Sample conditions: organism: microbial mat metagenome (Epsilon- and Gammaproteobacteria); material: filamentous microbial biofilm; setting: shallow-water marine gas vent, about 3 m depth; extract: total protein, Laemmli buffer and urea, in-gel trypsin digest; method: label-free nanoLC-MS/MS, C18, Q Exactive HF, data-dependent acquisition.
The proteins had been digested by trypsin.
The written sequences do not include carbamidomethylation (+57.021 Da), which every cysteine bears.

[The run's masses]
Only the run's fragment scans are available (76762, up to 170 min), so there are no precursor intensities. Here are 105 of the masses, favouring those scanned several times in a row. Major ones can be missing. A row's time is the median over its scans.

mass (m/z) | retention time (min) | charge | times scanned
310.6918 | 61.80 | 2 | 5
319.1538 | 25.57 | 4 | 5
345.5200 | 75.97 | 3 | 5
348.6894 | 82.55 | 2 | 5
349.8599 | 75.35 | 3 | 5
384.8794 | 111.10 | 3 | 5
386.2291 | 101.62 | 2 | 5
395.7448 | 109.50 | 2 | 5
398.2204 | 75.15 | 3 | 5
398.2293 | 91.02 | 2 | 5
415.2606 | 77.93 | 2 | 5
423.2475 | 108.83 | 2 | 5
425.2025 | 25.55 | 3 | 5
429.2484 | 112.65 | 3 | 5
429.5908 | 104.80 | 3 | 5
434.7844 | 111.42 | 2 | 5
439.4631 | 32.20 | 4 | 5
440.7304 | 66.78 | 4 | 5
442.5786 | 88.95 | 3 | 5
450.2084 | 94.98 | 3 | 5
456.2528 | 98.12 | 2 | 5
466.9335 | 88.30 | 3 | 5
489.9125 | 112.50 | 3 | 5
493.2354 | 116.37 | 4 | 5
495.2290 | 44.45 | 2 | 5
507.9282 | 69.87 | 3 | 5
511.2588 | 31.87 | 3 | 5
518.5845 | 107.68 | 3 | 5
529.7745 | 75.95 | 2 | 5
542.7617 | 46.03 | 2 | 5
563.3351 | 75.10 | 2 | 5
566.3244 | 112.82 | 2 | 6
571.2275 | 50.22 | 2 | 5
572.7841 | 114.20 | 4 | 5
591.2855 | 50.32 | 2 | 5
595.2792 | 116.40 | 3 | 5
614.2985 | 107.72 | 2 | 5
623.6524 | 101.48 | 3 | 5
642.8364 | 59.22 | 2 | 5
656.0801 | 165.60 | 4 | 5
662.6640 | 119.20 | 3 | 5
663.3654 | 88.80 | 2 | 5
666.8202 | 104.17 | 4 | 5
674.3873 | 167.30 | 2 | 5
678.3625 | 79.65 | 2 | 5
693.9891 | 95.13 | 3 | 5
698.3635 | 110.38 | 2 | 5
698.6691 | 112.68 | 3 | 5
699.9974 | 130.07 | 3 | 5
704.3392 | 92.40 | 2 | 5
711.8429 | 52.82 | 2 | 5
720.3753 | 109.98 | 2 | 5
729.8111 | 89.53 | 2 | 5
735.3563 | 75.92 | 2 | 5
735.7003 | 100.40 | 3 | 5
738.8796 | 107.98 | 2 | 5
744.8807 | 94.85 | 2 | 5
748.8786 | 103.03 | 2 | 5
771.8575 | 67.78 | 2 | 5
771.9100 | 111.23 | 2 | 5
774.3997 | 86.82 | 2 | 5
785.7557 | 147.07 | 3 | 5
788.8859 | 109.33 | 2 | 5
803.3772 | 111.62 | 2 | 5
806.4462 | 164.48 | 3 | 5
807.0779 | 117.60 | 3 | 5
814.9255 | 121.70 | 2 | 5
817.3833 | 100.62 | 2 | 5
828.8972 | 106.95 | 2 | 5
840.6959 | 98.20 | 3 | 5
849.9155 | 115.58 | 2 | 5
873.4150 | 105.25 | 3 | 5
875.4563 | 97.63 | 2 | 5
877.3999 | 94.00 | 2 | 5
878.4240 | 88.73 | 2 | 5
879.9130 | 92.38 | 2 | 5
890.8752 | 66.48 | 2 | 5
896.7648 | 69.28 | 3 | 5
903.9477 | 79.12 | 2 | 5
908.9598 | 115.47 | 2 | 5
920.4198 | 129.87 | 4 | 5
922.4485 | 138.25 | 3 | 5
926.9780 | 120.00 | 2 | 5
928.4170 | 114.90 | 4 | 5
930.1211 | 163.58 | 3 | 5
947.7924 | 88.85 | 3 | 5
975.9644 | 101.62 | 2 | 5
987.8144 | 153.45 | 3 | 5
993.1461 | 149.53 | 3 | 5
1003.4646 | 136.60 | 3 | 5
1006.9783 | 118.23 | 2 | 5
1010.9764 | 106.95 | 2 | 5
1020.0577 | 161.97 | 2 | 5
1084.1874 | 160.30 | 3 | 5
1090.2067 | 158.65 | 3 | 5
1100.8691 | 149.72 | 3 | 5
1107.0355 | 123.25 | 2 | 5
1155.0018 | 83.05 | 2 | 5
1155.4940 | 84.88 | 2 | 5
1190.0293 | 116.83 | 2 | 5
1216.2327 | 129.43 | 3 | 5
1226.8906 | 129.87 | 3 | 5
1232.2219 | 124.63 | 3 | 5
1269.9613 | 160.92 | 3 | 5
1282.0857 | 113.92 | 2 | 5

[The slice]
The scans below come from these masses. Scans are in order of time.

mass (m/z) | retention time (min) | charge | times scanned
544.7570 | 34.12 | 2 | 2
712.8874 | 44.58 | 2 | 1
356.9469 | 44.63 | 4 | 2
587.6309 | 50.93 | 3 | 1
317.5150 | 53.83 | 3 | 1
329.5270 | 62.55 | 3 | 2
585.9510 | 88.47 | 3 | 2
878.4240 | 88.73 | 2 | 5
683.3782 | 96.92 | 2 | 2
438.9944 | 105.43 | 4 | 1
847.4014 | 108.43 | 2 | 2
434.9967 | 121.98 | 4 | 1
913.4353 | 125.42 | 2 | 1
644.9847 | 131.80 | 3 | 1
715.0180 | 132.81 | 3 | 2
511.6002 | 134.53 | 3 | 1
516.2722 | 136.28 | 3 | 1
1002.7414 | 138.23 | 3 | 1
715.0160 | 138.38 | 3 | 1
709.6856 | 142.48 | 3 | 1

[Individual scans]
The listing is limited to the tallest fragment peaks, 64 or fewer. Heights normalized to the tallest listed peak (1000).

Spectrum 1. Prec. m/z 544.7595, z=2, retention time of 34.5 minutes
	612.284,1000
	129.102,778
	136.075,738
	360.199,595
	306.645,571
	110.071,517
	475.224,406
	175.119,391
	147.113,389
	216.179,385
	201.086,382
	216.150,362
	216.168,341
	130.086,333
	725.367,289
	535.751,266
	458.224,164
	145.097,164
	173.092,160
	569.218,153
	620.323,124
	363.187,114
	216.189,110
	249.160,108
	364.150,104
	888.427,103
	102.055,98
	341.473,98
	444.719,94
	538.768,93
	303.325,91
Explained peaks: none
Candidates: unknown

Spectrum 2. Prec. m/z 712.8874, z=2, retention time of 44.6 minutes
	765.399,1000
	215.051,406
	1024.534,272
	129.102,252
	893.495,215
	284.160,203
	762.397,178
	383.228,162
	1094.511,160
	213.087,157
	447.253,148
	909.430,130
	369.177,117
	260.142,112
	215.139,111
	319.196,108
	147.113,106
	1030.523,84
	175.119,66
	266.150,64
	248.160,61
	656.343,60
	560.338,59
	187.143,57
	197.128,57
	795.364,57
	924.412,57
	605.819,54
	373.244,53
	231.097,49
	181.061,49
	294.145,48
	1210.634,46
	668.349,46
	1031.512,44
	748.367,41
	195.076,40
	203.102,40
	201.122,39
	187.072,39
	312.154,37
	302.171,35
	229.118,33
Explained peaks: y1 +R at 175.119, y5 at 668.349, y6 +P at 765.399, y7 +K at 893.495, y7^2+ at 447.253, y8 +M at 1024.534, y10 +SV at 1210.634, y10^2+ at 605.819, y11^2+ +T at 656.343, b2 +LT at 215.139, b3 +S at 302.171, y6-NH3 at 748.367, b2-H2O at 197.128, b3-H2O at 284.160, b4-H2O at 383.228, a2 at 187.143, internal-EV-CO at 201.122, internal-EV at 229.118, internal-MK at 260.142
Candidates:
- LTSVMKPHEVQR (firm)

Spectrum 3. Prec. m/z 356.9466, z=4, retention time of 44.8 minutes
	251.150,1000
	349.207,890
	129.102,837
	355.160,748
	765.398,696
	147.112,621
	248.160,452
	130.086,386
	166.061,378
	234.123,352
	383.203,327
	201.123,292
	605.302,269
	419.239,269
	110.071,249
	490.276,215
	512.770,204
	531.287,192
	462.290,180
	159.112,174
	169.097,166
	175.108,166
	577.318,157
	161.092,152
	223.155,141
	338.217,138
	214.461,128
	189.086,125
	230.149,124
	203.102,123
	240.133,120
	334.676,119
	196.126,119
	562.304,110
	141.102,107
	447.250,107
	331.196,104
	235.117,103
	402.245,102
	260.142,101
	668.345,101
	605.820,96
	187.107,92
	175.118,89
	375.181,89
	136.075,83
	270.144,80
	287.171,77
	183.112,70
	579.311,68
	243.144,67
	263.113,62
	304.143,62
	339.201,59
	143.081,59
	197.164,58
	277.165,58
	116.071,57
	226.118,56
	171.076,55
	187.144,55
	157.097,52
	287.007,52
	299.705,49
Same neutral mass as scan 2, in a different charge state and at about the same time. Shared peaks include scan 2's y1, y5, y6, y7^2+ and y10^2+.
Explained peaks: y1 +R at 175.118, y3 +VQ at 402.245, y4 +E at 531.287, y5 +H at 668.345, y5^2+ at 334.676, y6 +P at 765.398, y6^2+ at 383.203, y7^2+ +K at 447.250, y8^2+ +M at 512.770, y9^2+ +V at 562.304, y10^2+ +S at 605.820, a2 at 187.144, Imm-H at 110.071
Candidates:
- LTSVMKPHEVQR (firm)

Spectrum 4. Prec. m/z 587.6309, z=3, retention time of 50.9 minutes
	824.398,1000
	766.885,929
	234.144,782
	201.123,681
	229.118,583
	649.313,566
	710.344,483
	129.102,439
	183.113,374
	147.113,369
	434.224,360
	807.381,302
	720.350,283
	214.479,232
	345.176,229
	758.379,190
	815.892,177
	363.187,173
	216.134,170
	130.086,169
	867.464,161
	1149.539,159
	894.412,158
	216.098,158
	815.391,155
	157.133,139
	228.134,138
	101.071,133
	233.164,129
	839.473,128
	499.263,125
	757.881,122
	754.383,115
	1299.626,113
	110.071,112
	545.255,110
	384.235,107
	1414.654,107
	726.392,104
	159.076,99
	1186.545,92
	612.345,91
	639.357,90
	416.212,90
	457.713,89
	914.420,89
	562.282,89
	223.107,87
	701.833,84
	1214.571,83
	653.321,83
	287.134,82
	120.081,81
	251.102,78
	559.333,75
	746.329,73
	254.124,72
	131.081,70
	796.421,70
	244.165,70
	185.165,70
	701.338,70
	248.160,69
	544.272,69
Explained peaks: y1 +K at 147.113, y2 +S at 234.144, y3 +E at 363.187, y4 +A at 434.224, y5 +Q at 562.282, y6 +S at 649.313, y7 +A at 720.350, y8 +S at 807.381, y9 +S at 894.412, y12 +PSA at 1149.539, y13^2+ +R at 653.321, y14^2+ +N at 710.344, y15^2+ +I at 766.885, y16^2+ +D at 824.398, b2 +LD at 229.118, b5 +INR at 612.345, b8 +PSA at 867.464, y1-H2O at 129.102, y1-NH3 at 130.086, y2-H2O at 216.134, y3-H2O at 345.176, y4-H2O at 416.212, y5-H2O at 544.272, y5-NH3 at 545.255, y14-H2O^2+ at 701.338, y14-NH3^2+ at 701.833, y15-H2O^2+ at 757.881, y16-H2O^2+ at 815.391, y16-NH3^2+ at 815.892, a2 at 201.123, a8 at 839.473, internal-SA-CO at 131.081, internal-SA at 159.076, internal-SQ at 216.098, internal-IN at 228.134, internal-ASQ at 287.134, internal-INR at 384.235, internal-DINR at 499.263, Imm-Q at 101.071, y15-H2O^2+ isotope at 758.379
Candidates:
- LDINRPSASSASQAESK (firm)

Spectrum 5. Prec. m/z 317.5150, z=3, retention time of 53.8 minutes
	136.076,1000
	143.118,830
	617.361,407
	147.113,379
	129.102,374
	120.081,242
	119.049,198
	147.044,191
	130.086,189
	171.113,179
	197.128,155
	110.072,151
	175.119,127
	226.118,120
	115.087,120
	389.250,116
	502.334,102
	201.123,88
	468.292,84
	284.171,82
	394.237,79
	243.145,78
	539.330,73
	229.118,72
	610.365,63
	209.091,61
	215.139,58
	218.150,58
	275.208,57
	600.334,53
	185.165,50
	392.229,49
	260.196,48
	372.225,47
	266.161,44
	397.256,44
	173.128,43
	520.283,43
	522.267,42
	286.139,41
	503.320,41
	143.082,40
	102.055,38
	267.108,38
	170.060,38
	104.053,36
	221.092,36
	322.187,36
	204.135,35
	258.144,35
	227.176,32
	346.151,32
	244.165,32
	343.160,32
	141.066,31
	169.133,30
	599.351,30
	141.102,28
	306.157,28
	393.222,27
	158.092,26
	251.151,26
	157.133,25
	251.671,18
Explained peaks: y1 +K at 147.113, y2 +K at 275.208, y3 +N at 389.250, y4 +L at 502.334, y4^2+ at 251.671, y5 +D at 617.361, y7^2+ +GI at 394.237, b2 +YG at 221.092, y1-H2O at 129.102, y1-NH3 at 130.086, y3-NH3 at 372.225, y5-H2O at 599.351, y5-NH3 at 600.334, internal-GID at 286.139, internal-DLN at 343.160, Imm-Y at 136.076
Candidates:
- YGIDLNKK (firm)

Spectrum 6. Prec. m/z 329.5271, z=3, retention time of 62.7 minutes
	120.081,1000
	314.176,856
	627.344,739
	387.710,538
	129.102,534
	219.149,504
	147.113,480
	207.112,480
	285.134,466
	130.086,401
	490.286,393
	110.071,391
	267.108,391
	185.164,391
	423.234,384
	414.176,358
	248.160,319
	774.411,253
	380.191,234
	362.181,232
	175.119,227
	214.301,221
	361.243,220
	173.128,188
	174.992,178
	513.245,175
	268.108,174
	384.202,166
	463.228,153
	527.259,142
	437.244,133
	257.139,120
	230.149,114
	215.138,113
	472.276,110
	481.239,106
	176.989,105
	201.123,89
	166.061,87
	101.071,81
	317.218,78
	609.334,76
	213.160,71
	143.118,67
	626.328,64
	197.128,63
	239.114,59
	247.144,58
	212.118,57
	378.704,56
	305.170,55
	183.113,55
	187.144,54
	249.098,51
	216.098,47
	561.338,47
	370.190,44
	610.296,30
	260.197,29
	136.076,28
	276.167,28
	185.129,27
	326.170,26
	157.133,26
Explained peaks: y1 +K at 147.113, y2 +T at 248.160, y3 +I at 361.243, y4 +E at 490.286, y5 +H at 627.344, y5^2+ at 314.176, y6 +F at 774.411, y6^2+ at 387.710, y7^2+ +V at 437.244, b2 +IV at 213.160, b5 +FHE at 626.328, y1-H2O at 129.102, y1-NH3 at 130.086, y2-H2O at 230.149, y4-H2O at 472.276, y5-H2O at 609.334, y5-H2O^2+ at 305.170, y6-H2O^2+ at 378.704, a2 at 185.164, internal-IT-CO at 187.144, internal-IT-H2O at 197.128, internal-IT at 215.138, internal-VF-CO at 219.149, internal-HE-CO at 239.114, internal-VF at 247.144, internal-HE-H2O at 249.098, internal-FH-CO at 257.139, internal-HE at 267.108, internal-FH at 285.134, internal-HEI-H2O at 362.181, internal-HEI at 380.191, internal-VFH at 384.202, internal-FHE at 414.176, internal-HEIT at 481.239, internal-VFHE at 513.245, internal-FHEI at 527.259, Imm-H at 110.071, Imm-F at 120.081
Candidates:
- IVFHEITK (firm)

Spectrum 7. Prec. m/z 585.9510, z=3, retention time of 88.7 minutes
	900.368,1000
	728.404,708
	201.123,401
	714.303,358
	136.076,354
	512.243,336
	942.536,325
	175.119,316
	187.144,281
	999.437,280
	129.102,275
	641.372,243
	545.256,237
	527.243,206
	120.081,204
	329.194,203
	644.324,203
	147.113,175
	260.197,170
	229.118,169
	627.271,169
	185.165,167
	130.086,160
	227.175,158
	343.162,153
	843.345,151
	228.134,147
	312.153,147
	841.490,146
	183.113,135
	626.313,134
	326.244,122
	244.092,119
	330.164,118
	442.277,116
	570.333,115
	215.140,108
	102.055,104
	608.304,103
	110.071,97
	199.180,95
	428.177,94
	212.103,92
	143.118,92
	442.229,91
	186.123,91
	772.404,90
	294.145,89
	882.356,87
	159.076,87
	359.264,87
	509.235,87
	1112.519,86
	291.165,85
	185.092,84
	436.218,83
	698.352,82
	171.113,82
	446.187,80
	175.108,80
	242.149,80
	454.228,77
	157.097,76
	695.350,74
Explained peaks: y1 +R at 175.119, y4 +SYS at 512.243, y5 +D at 627.271, y6 +S at 714.303, y7 +E at 843.345, y8 +G at 900.368, y9 +V at 999.437, y10 +I at 1112.519, b5 at 446.187, b6 +V at 545.256, b7 +V at 644.324, y8-H2O at 882.356, b2-H2O at 185.092, b5-H2O at 428.177, b6-H2O at 527.243, b7-H2O at 626.313, a2 at 175.108, internal-GAV at 228.134, internal-DGA at 244.092, internal-DGAV at 343.162, Imm-E at 102.055, Imm-Y at 136.076
Candidates:
- TTDGAVVIVGESDSYSR (firm)

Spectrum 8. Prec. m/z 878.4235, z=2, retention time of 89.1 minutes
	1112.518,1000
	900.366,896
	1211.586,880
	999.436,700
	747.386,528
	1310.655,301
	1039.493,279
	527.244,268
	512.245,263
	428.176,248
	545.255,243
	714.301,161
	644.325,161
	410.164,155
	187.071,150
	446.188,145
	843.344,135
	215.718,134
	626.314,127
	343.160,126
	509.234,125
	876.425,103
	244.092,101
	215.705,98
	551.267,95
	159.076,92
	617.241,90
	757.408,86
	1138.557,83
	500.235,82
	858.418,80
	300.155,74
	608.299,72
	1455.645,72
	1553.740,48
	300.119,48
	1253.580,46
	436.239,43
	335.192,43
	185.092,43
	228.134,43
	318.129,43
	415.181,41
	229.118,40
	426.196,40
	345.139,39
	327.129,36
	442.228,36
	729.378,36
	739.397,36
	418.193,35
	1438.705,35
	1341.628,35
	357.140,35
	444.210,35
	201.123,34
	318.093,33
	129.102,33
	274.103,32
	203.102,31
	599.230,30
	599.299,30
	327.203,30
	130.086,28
The same neutral mass as scan 7, at another charge and at about the same time. The peaks in common include that scan's b6, b7, y4, y6, y7, y8, y9 and y10.
Explained peaks: y4 at 512.245, y6 +SD at 714.301, y7 +E at 843.344, y8 +G at 900.366, y9 +V at 999.436, y10 +I at 1112.518, y11 +V at 1211.586, y12 +V at 1310.655, y14 +GA at 1438.705, y15 +D at 1553.740, b2 +TT at 203.102, b3 +D at 318.129, b5 +GA at 446.188, b6 +V at 545.255, b7 +V at 644.325, b8 +I at 757.408, b2-H2O at 185.092, b3-H2O at 300.119, b4-H2O at 357.140, b5-H2O at 428.176, b6-H2O at 527.244, b7-H2O at 626.314, b8-H2O at 739.397, a5 at 418.193, internal-GE-CO at 159.076, internal-GE at 187.071, internal-GAV at 228.134, internal-DGA at 244.092, internal-TDG at 274.103, internal-GAVV at 327.203, internal-DGAV at 343.160, internal-TDGA at 345.139
Candidates:
- TTDGAVVIVGESDSYSR (firm)

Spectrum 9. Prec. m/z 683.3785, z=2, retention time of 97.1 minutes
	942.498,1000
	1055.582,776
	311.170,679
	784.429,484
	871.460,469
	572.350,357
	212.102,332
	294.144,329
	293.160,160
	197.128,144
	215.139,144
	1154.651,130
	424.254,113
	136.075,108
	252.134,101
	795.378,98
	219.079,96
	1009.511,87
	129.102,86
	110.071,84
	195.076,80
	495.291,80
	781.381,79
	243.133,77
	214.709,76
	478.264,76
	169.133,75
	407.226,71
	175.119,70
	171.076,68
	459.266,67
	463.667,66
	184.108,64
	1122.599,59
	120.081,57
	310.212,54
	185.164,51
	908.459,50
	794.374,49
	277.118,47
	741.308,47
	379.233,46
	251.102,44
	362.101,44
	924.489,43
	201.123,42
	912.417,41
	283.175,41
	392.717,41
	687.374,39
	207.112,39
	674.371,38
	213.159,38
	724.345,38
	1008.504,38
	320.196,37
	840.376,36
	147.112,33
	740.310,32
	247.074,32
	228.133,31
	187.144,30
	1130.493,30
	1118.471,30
Explained peaks: y1 +R at 175.119, y5 at 459.266, y6 +I at 572.350, y7 +D at 687.374, y8 +P at 784.429, y8^2+ at 392.717, y9 +S at 871.460, y10 +A at 942.498, y11 +I at 1055.582, y12 +V at 1154.651, b2 +NP at 212.102, b3 +V at 311.170, b4 +I at 424.254, b5 +A at 495.291, y10-H2O at 924.489, b2-NH3 at 195.076, b3-H2O at 293.160, b3-NH3 at 294.144, b4-NH3 at 407.226, b5-NH3 at 478.264, a2 at 184.108, a3 at 283.175, precursor-H2O^2+ at 674.371, internal-PV-CO at 169.133, internal-VI-CO at 185.164, internal-PV at 197.128, internal-VI at 213.159, internal-IGG at 228.133, internal-PVI at 310.212
Candidates:
- NPVIASPDIGGVAR (firm)

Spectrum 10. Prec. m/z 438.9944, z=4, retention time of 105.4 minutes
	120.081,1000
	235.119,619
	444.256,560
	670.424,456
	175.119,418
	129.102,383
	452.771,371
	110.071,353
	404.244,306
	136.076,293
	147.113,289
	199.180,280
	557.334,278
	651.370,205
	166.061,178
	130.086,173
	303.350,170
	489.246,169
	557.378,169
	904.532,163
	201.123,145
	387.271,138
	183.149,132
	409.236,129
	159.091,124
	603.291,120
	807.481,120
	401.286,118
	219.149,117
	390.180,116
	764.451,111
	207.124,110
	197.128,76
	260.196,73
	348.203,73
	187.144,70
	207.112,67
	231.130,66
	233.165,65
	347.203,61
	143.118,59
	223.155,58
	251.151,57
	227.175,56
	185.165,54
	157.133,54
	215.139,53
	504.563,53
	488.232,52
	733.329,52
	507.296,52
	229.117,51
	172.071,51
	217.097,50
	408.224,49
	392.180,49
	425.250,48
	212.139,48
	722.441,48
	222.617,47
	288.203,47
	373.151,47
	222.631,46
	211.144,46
Explained peaks: y1 +R at 175.119, y3 +AT at 347.203, y4 +P at 444.256, y4^2+ at 222.631, y5 +I at 557.334, y6 +L at 670.424, y7 +H at 807.481, y7^2+ at 404.244, y8 +P at 904.532, y8^2+ at 452.771, b3 +KM[+15.9949]N at 390.180, b4 +V at 489.246, b5 +N at 603.291, b2-CH4SO at 212.139, b3-NH3 at 373.151, b4-CH4SO at 425.250, b6-NH3 at 733.329, internal-IP-CO at 183.149, internal-VP at 197.128, internal-LI-CO at 199.180, internal-PH-CO at 207.124, internal-IP at 211.144, internal-HL-CO at 223.155, internal-LI at 227.175, internal-PH at 235.119, internal-HL at 251.151, internal-PHL at 348.203, Imm-H at 110.071, Imm-F at 120.081
Candidates:
- KM[+15.9949]NVNFVPHLIPATR (firm)

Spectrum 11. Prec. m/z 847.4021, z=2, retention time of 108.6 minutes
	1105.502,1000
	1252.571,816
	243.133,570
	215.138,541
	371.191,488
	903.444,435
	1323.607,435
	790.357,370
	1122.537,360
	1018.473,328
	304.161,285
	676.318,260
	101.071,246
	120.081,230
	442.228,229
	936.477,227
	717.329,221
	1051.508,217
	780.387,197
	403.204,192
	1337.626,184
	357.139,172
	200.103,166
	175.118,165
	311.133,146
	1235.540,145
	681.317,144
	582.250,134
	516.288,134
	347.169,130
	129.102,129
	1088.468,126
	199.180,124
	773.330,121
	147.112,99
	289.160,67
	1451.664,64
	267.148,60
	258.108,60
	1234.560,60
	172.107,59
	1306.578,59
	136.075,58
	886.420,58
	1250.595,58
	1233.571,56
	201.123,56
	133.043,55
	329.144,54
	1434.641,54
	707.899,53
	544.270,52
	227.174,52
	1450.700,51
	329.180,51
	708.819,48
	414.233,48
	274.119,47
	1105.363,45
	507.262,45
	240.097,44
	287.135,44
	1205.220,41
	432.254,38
Explained peaks: y2 +RN at 289.160, y3 +N at 403.204, y4 +L at 516.288, y6 +NC at 790.357, y7 +L at 903.444, y9 +SD at 1105.502, y10 +F at 1252.571, y11 +A at 1323.607, y12 +Q at 1451.664, b2 +LE at 243.133, b3 +Q at 371.191, b4 +A at 442.228, b9 at 1018.473, y6-NH3 at 773.330, y9-NH3 at 1088.468, y10-H2O at 1234.560, y10-NH3 at 1235.540, y11-NH3 at 1306.578, y12-NH3 at 1434.641, y12-H2O^2+ at 717.329, b8-H2O at 886.420, a2 at 215.138, a4 at 414.233, internal-QA-CO at 172.107, internal-QA at 200.103, internal-EQ-H2O at 240.097, internal-EQ at 258.108, internal-CL at 274.119, internal-EQA-H2O at 311.133, internal-EQA at 329.144, internal-QAF at 347.169, Imm-Q at 101.071, Imm-F at 120.081, Imm-C(cam) at 133.043
Candidates:
- LEQAFSDLNCLNRN (firm)

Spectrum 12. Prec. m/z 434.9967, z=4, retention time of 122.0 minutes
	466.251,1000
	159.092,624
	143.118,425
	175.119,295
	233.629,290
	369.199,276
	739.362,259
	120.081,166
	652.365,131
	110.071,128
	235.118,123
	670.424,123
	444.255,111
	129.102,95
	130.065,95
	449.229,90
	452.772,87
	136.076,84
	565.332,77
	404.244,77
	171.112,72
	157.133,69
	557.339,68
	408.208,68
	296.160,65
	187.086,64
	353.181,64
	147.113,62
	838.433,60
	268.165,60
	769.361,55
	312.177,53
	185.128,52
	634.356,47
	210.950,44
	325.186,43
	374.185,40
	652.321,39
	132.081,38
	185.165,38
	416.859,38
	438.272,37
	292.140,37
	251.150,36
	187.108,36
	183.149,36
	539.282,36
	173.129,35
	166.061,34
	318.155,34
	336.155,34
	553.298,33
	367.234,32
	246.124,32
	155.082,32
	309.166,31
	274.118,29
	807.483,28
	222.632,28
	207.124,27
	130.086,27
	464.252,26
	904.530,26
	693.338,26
Compared with scan 10, this peptide measures about 15.99 Da lighter. The peaks in common include scan 10's y4, y4^2+, y5, y6, y7, y7^2+, y8 and y8^2+. Shifted by that mass: scan 10's b3 to 374.185.
Explained peaks: y1 +R at 175.119, y4 +PAT at 444.255, y4^2+ at 222.632, y5 +I at 557.339, y6 +L at 670.424, y7 +H at 807.483, y7^2+ at 404.244, y8 +P at 904.530, y8^2+ at 452.772, b3 +KMN at 374.185, Imm-H at 110.071, Imm-F at 120.081
Candidates:
- KMNVNFVPHLIPATR (firm)

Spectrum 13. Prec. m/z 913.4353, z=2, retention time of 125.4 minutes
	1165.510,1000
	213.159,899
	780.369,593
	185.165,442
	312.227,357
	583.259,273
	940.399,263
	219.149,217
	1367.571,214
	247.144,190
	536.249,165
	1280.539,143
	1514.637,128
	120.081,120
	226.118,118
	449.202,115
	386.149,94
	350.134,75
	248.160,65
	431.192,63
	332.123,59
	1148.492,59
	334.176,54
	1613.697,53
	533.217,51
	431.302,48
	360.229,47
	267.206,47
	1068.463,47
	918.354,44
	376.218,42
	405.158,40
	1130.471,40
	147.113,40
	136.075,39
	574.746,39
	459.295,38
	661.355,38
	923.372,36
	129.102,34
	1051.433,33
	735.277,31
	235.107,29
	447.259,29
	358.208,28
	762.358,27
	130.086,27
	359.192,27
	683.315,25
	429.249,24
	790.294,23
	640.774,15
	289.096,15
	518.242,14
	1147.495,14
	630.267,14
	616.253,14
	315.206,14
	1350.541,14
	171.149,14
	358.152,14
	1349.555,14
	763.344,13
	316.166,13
Explained peaks: y1 +K at 147.113, y2 +T at 248.160, y3 +Q at 376.218, y4 +C at 536.249, y5 +F at 683.315, y6 +P at 780.369, y7 +C at 940.399, y8 +Q at 1068.463, y9 +P at 1165.510, y9^2+ at 583.259, y10 +D at 1280.539, y10^2+ at 640.774, y11 +S at 1367.571, y12 +F at 1514.637, y13 +V at 1613.697, b2 +LV at 213.159, b3 +V at 312.227, b4 +F at 459.295, b6 +SD at 661.355, y1-H2O at 129.102, y1-NH3 at 130.086, y3-H2O at 358.208, y3-NH3 at 359.192, y4-H2O at 518.242, y6-H2O at 762.358, y6-NH3 at 763.344, y7-NH3 at 923.372, y8-NH3 at 1051.433, y9-H2O at 1147.495, y9-NH3 at 1148.492, y9-NH3^2+ at 574.746, y11-H2O at 1349.555, y11-NH3 at 1350.541, a2 at 185.165, a4 at 431.302, internal-VF-CO at 219.149, internal-PQ at 226.118, internal-FS at 235.107, internal-VF at 247.144, internal-QC at 289.096, internal-VFS-H2O at 316.166, internal-FSD-H2O at 332.123, internal-VFS at 334.176, internal-FSD at 350.134, internal-PQC at 386.149, internal-CPF at 405.158, internal-VFSD at 449.202, internal-QCPF at 533.217, internal-PQCPF at 630.267, internal-PQCPFC at 790.294, Imm-F at 120.081
Candidates:
- LVVFSDPQCPFCQTK (firm)

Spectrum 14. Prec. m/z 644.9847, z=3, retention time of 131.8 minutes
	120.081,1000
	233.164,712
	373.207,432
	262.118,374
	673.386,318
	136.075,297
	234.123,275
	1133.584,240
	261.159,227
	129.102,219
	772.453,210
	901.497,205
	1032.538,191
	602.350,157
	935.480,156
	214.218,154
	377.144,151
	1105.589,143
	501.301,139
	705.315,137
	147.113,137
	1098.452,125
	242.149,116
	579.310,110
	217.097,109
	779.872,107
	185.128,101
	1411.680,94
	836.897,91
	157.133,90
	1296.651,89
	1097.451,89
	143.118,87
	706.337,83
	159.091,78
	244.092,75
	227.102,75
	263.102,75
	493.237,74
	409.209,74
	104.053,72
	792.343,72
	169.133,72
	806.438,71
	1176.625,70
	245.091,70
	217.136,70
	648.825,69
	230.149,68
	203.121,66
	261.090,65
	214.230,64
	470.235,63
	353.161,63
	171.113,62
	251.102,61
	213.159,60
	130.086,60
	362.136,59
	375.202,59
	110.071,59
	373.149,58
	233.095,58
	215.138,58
Explained peaks: y1 +K at 147.113, y3 +PE at 373.207, y4 +K at 501.301, y5 +T at 602.350, y6 +A at 673.386, y7 +V at 772.453, y8 +E at 901.497, y9 +M at 1032.538, y10 +T at 1133.584, y11 +Y at 1296.651, y11^2+ at 648.825, y12 +D at 1411.680, y12^2+ at 706.337, y13^2+ +F at 779.872, y14^2+ +N at 836.897, b2 +LF at 261.159, b3 +N at 375.202, y1-H2O at 129.102, y1-NH3 at 130.086, y4-H2O^2+ at 242.149, a2 at 233.164, internal-VA-CO at 143.118, internal-VA at 171.113, internal-PE at 227.102, internal-TK at 230.149, internal-TM at 233.095, internal-FN-CO at 234.123, internal-ME at 261.090, internal-FN at 262.118, internal-FD at 263.102, internal-TME at 362.136, internal-NFD at 377.144, Imm-M at 104.053, Imm-F at 120.081, Imm-Y at 136.075
Candidates:
- LFNFDYTMEVATKPEK (firm)

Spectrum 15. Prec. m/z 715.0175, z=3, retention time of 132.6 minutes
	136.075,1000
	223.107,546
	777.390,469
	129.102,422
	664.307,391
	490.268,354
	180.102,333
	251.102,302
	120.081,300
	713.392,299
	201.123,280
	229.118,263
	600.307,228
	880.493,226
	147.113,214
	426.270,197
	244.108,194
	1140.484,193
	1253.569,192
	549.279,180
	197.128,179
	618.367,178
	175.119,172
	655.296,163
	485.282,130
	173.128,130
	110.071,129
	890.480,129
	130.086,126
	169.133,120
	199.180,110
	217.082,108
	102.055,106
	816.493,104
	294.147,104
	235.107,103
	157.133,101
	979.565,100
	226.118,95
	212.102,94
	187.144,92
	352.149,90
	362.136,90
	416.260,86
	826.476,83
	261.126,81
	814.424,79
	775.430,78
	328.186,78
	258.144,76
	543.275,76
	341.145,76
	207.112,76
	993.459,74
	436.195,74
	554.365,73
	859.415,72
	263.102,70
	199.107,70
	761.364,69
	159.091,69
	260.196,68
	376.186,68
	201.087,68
Explained peaks: y1 +R at 175.119, y3 +M[+15.9949]N at 436.195, y4 +L at 549.279, y5 +D at 664.307, y6 +L at 777.390, y7 +I at 890.480, b2 +SY at 251.102, b3 +T at 352.149, b10 at 1140.484, b11 +L at 1253.569, y4-CH4SO at 485.282, y5-CH4SO at 600.307, y6-CH4SO at 713.392, y7-CH4SO at 826.476, a2 at 223.107, internal-TME at 362.136, Imm-E at 102.055, Imm-Y at 136.075
Candidates:
- SYTMEVGKDELILDLM[+15.9949]NR (firm)

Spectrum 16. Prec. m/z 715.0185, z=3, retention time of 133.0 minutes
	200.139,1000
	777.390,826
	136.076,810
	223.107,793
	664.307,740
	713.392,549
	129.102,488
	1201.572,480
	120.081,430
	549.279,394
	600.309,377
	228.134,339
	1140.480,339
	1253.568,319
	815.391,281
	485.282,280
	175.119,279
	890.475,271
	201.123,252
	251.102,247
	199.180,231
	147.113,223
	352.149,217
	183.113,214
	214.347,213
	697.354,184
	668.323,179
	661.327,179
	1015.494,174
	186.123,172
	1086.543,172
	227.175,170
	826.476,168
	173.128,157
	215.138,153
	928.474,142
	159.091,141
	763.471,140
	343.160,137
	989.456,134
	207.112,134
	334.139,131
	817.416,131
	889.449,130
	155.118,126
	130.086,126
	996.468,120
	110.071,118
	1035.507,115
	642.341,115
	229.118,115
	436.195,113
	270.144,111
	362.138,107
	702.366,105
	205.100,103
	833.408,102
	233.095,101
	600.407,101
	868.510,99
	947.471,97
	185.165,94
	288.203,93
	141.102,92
Same precursor as scan 15 and at about the same time. Recurring here: that scan's b10, b11, y1, y3, y4, y5, y6 and y7.
Explained peaks: y1 +R at 175.119, y3 +M[+15.9949]N at 436.195, y4 +L at 549.279, y5 +D at 664.307, y6 +L at 777.390, y7 +I at 890.475, b2 +SY at 251.102, b3 +T at 352.149, b10 at 1140.480, b11 +L at 1253.568, y4-CH4SO at 485.282, y5-CH4SO at 600.309, y6-CH4SO at 713.392, y7-CH4SO at 826.476, b3-H2O at 334.139, a2 at 223.107, internal-TME at 362.138, Imm-Y at 136.076
Candidates:
- SYTMEVGKDELILDLM[+15.9949]NR (firm)

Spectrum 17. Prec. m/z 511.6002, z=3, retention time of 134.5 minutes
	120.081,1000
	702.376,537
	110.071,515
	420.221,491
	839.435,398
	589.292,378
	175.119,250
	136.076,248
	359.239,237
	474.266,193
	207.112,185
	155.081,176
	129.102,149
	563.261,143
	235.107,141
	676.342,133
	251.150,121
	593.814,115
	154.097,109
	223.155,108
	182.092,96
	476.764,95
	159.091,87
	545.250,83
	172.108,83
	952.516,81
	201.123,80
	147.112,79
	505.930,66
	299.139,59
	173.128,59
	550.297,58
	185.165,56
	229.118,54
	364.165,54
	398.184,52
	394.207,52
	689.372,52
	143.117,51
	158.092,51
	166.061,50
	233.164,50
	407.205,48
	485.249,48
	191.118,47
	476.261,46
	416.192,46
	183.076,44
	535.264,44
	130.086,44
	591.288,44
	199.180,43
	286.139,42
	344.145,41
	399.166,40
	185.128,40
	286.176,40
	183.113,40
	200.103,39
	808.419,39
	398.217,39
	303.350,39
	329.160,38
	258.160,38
Explained peaks: y1 +R at 175.119, y3 +LA at 359.239, y4 +D at 474.266, y5 +D at 589.292, y6 +I at 702.376, y7 +H at 839.435, y7^2+ at 420.221, y8 +I at 952.516, y8^2+ at 476.764, y9^2+ +F at 550.297, y10^2+ +S at 593.814, b2 +QA at 200.103, y1-NH3 at 158.092, b2-H2O at 182.092, b2-NH3 at 183.076, b3-H2O at 329.160, b4-H2O at 416.192, b5-H2O at 563.261, b6-H2O at 676.342, b7-H2O^2+ at 407.205, a2 at 172.108, internal-LA at 185.128, internal-ID-CO at 201.123, internal-FS-CO at 207.112, internal-IH-CO at 223.155, internal-ID at 229.118, internal-FS at 235.107, internal-IH at 251.150, internal-IDD at 344.145, internal-FIH at 398.217, internal-SFIH at 485.249, Imm-H at 110.071, Imm-F at 120.081
Candidates:
- QAFSFIHIDDLAR (firm)

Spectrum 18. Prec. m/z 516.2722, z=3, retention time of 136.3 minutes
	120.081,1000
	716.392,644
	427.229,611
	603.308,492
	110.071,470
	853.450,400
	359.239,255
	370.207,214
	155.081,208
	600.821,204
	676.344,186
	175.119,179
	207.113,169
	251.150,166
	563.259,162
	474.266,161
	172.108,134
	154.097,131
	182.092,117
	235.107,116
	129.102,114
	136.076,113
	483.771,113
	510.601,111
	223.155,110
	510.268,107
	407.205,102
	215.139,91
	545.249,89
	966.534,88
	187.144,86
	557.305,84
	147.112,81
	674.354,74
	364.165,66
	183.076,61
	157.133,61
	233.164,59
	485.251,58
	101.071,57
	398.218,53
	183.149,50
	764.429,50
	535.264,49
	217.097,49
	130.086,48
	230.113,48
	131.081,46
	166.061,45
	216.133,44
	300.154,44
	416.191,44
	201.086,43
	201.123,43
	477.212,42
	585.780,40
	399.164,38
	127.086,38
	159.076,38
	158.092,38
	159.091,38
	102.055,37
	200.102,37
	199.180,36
Explained peaks: none
Candidates: unknown

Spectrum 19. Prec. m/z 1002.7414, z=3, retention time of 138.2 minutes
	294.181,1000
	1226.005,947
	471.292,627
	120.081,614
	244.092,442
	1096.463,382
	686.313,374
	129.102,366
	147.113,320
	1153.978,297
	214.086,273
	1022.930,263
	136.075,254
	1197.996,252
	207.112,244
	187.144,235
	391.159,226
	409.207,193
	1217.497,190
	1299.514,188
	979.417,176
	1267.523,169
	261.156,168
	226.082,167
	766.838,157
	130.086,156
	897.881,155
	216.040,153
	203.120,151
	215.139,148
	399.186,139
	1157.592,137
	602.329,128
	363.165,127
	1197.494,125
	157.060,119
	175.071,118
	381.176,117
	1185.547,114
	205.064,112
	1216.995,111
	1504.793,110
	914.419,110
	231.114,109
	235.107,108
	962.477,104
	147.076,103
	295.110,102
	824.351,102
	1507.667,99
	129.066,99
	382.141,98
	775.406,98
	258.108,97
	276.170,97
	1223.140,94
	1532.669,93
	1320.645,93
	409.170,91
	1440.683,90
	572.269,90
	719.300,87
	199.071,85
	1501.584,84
Explained peaks: y1 +K at 147.113, y2 +F at 294.181, y3 +D at 409.207, y4 +Y at 572.269, y5 +N at 686.313, b2 +SS at 175.071, b4 +SF at 409.170, y1-H2O at 129.102, y1-NH3 at 130.086, y2-H2O at 276.170, b2-H2O at 157.060, b3-H2O at 244.092, b4-H2O at 391.159, a2 at 147.076, a4 at 381.176, Imm-F at 120.081, Imm-Y at 136.075
Candidates:
- SSSFMGSDFSYFDMTDRDLENYDFK at M+2 (fair)
- SSSFMGSDFSYFDMTDRDLEN[+0.9840]YDFK at M+1 (speculative)

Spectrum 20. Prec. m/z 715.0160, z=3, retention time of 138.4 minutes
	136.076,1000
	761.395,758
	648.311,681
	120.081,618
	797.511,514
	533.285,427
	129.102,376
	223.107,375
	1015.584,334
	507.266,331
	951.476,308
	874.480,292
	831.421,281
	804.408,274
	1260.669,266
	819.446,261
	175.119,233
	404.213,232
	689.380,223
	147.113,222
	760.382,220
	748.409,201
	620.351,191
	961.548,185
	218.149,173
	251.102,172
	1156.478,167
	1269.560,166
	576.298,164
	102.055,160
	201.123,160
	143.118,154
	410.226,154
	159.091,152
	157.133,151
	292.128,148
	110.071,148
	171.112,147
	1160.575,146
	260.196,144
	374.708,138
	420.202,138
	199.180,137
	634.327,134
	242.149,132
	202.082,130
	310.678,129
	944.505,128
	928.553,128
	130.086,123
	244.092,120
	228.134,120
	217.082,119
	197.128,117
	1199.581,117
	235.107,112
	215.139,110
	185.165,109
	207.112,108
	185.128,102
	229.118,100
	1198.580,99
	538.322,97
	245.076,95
Explained peaks: y1 +R at 175.119, y3 +MN at 420.202, y4 +L at 533.285, y5 +D at 648.311, y6 +L at 761.395, y7 +I at 874.480, b2 +SY at 251.102, b10 at 1156.478, b11 +L at 1269.560, a2 at 223.107, Imm-E at 102.055, Imm-Y at 136.076
Candidates:
- SYTM[+15.9949]EVGKDELILDLMNR (good)
Apparently also in the isolation window: VAGGMSMPVEVILK [z=2] - y1 at 147.113, b2 at 171.112, b3 at 228.134, y2 at 260.196, y7 at 797.511, y8 at 928.553, y9 at 1015.584, y12 at 1260.669

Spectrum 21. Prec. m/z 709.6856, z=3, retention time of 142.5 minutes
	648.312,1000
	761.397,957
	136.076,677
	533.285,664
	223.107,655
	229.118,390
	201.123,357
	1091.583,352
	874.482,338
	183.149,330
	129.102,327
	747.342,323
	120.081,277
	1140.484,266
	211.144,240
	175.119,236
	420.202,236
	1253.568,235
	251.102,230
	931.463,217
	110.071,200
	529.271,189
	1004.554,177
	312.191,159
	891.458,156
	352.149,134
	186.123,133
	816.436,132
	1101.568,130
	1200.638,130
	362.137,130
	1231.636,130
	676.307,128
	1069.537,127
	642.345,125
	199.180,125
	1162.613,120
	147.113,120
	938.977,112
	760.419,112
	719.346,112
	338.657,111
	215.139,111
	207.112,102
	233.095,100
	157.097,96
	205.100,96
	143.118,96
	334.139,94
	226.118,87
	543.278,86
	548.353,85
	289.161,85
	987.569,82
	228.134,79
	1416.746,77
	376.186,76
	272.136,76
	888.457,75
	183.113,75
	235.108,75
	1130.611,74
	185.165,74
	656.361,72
Against scan 20, this peptide measures about 15.99 Da lighter. The peaks in common include scan 20's b2, y1, y3, y4, y5, y6 and y7. Shifted by that mass: that scan's b10 to 1140.484, b11 to 1253.568.
Explained peaks: y1 +R at 175.119, y2 +N at 289.161, y3 +M at 420.202, y4 +L at 533.285, y5 +D at 648.312, y6 +L at 761.397, y7 +I at 874.482, y8 +L at 987.569, y10 +DE at 1231.636, y12 +GK at 1416.746, y15^2+ +MEV at 888.457, y16^2+ +T at 938.977, b2 +SY at 251.102, b3 +T at 352.149, b10 at 1140.484, b11 +L at 1253.568, y2-NH3 at 272.136, b3-H2O at 334.139, a2 at 223.107, internal-VG-CO at 129.102, internal-VG at 157.097, internal-GK at 186.123, internal-EV-CO at 201.123, internal-TM-CO at 205.100, internal-EV at 229.118, internal-TM at 233.095, internal-TME at 362.137, Imm-Y at 136.076
Candidates:
- SYTMEVGKDELILDLMNR (firm)

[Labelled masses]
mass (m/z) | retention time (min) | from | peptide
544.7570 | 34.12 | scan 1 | unassigned
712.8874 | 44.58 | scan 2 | LTSVMKPHEVQR
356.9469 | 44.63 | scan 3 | LTSVMKPHEVQR
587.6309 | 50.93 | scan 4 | LDINRPSASSASQAESK
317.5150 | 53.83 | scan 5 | YGIDLNKK
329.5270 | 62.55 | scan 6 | IVFHEITK
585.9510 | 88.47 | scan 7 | TTDGAVVIVGESDSYSR
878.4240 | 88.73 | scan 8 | TTDGAVVIVGESDSYSR
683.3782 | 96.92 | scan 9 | NPVIASPDIGGVAR
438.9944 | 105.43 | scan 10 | KM[+15.9949]NVNFVPHLIPATR
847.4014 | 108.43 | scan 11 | LEQAFSDLNCLNRN
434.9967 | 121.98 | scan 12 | KMNVNFVPHLIPATR
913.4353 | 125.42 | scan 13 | LVVFSDPQCPFCQTK
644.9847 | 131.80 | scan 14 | LFNFDYTMEVATKPEK
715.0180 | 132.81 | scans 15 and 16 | SYTMEVGKDELILDLM[+15.9949]NR
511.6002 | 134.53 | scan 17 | QAFSFIHIDDLAR
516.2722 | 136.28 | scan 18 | unassigned
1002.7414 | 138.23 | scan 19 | SSSFMGSDFSYFDMTDRDLENYDFK at M+2 (uncertain)
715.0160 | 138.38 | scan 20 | SYTM[+15.9949]EVGKDELILDLMNR
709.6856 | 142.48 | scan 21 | SYTMEVGKDELILDLMNR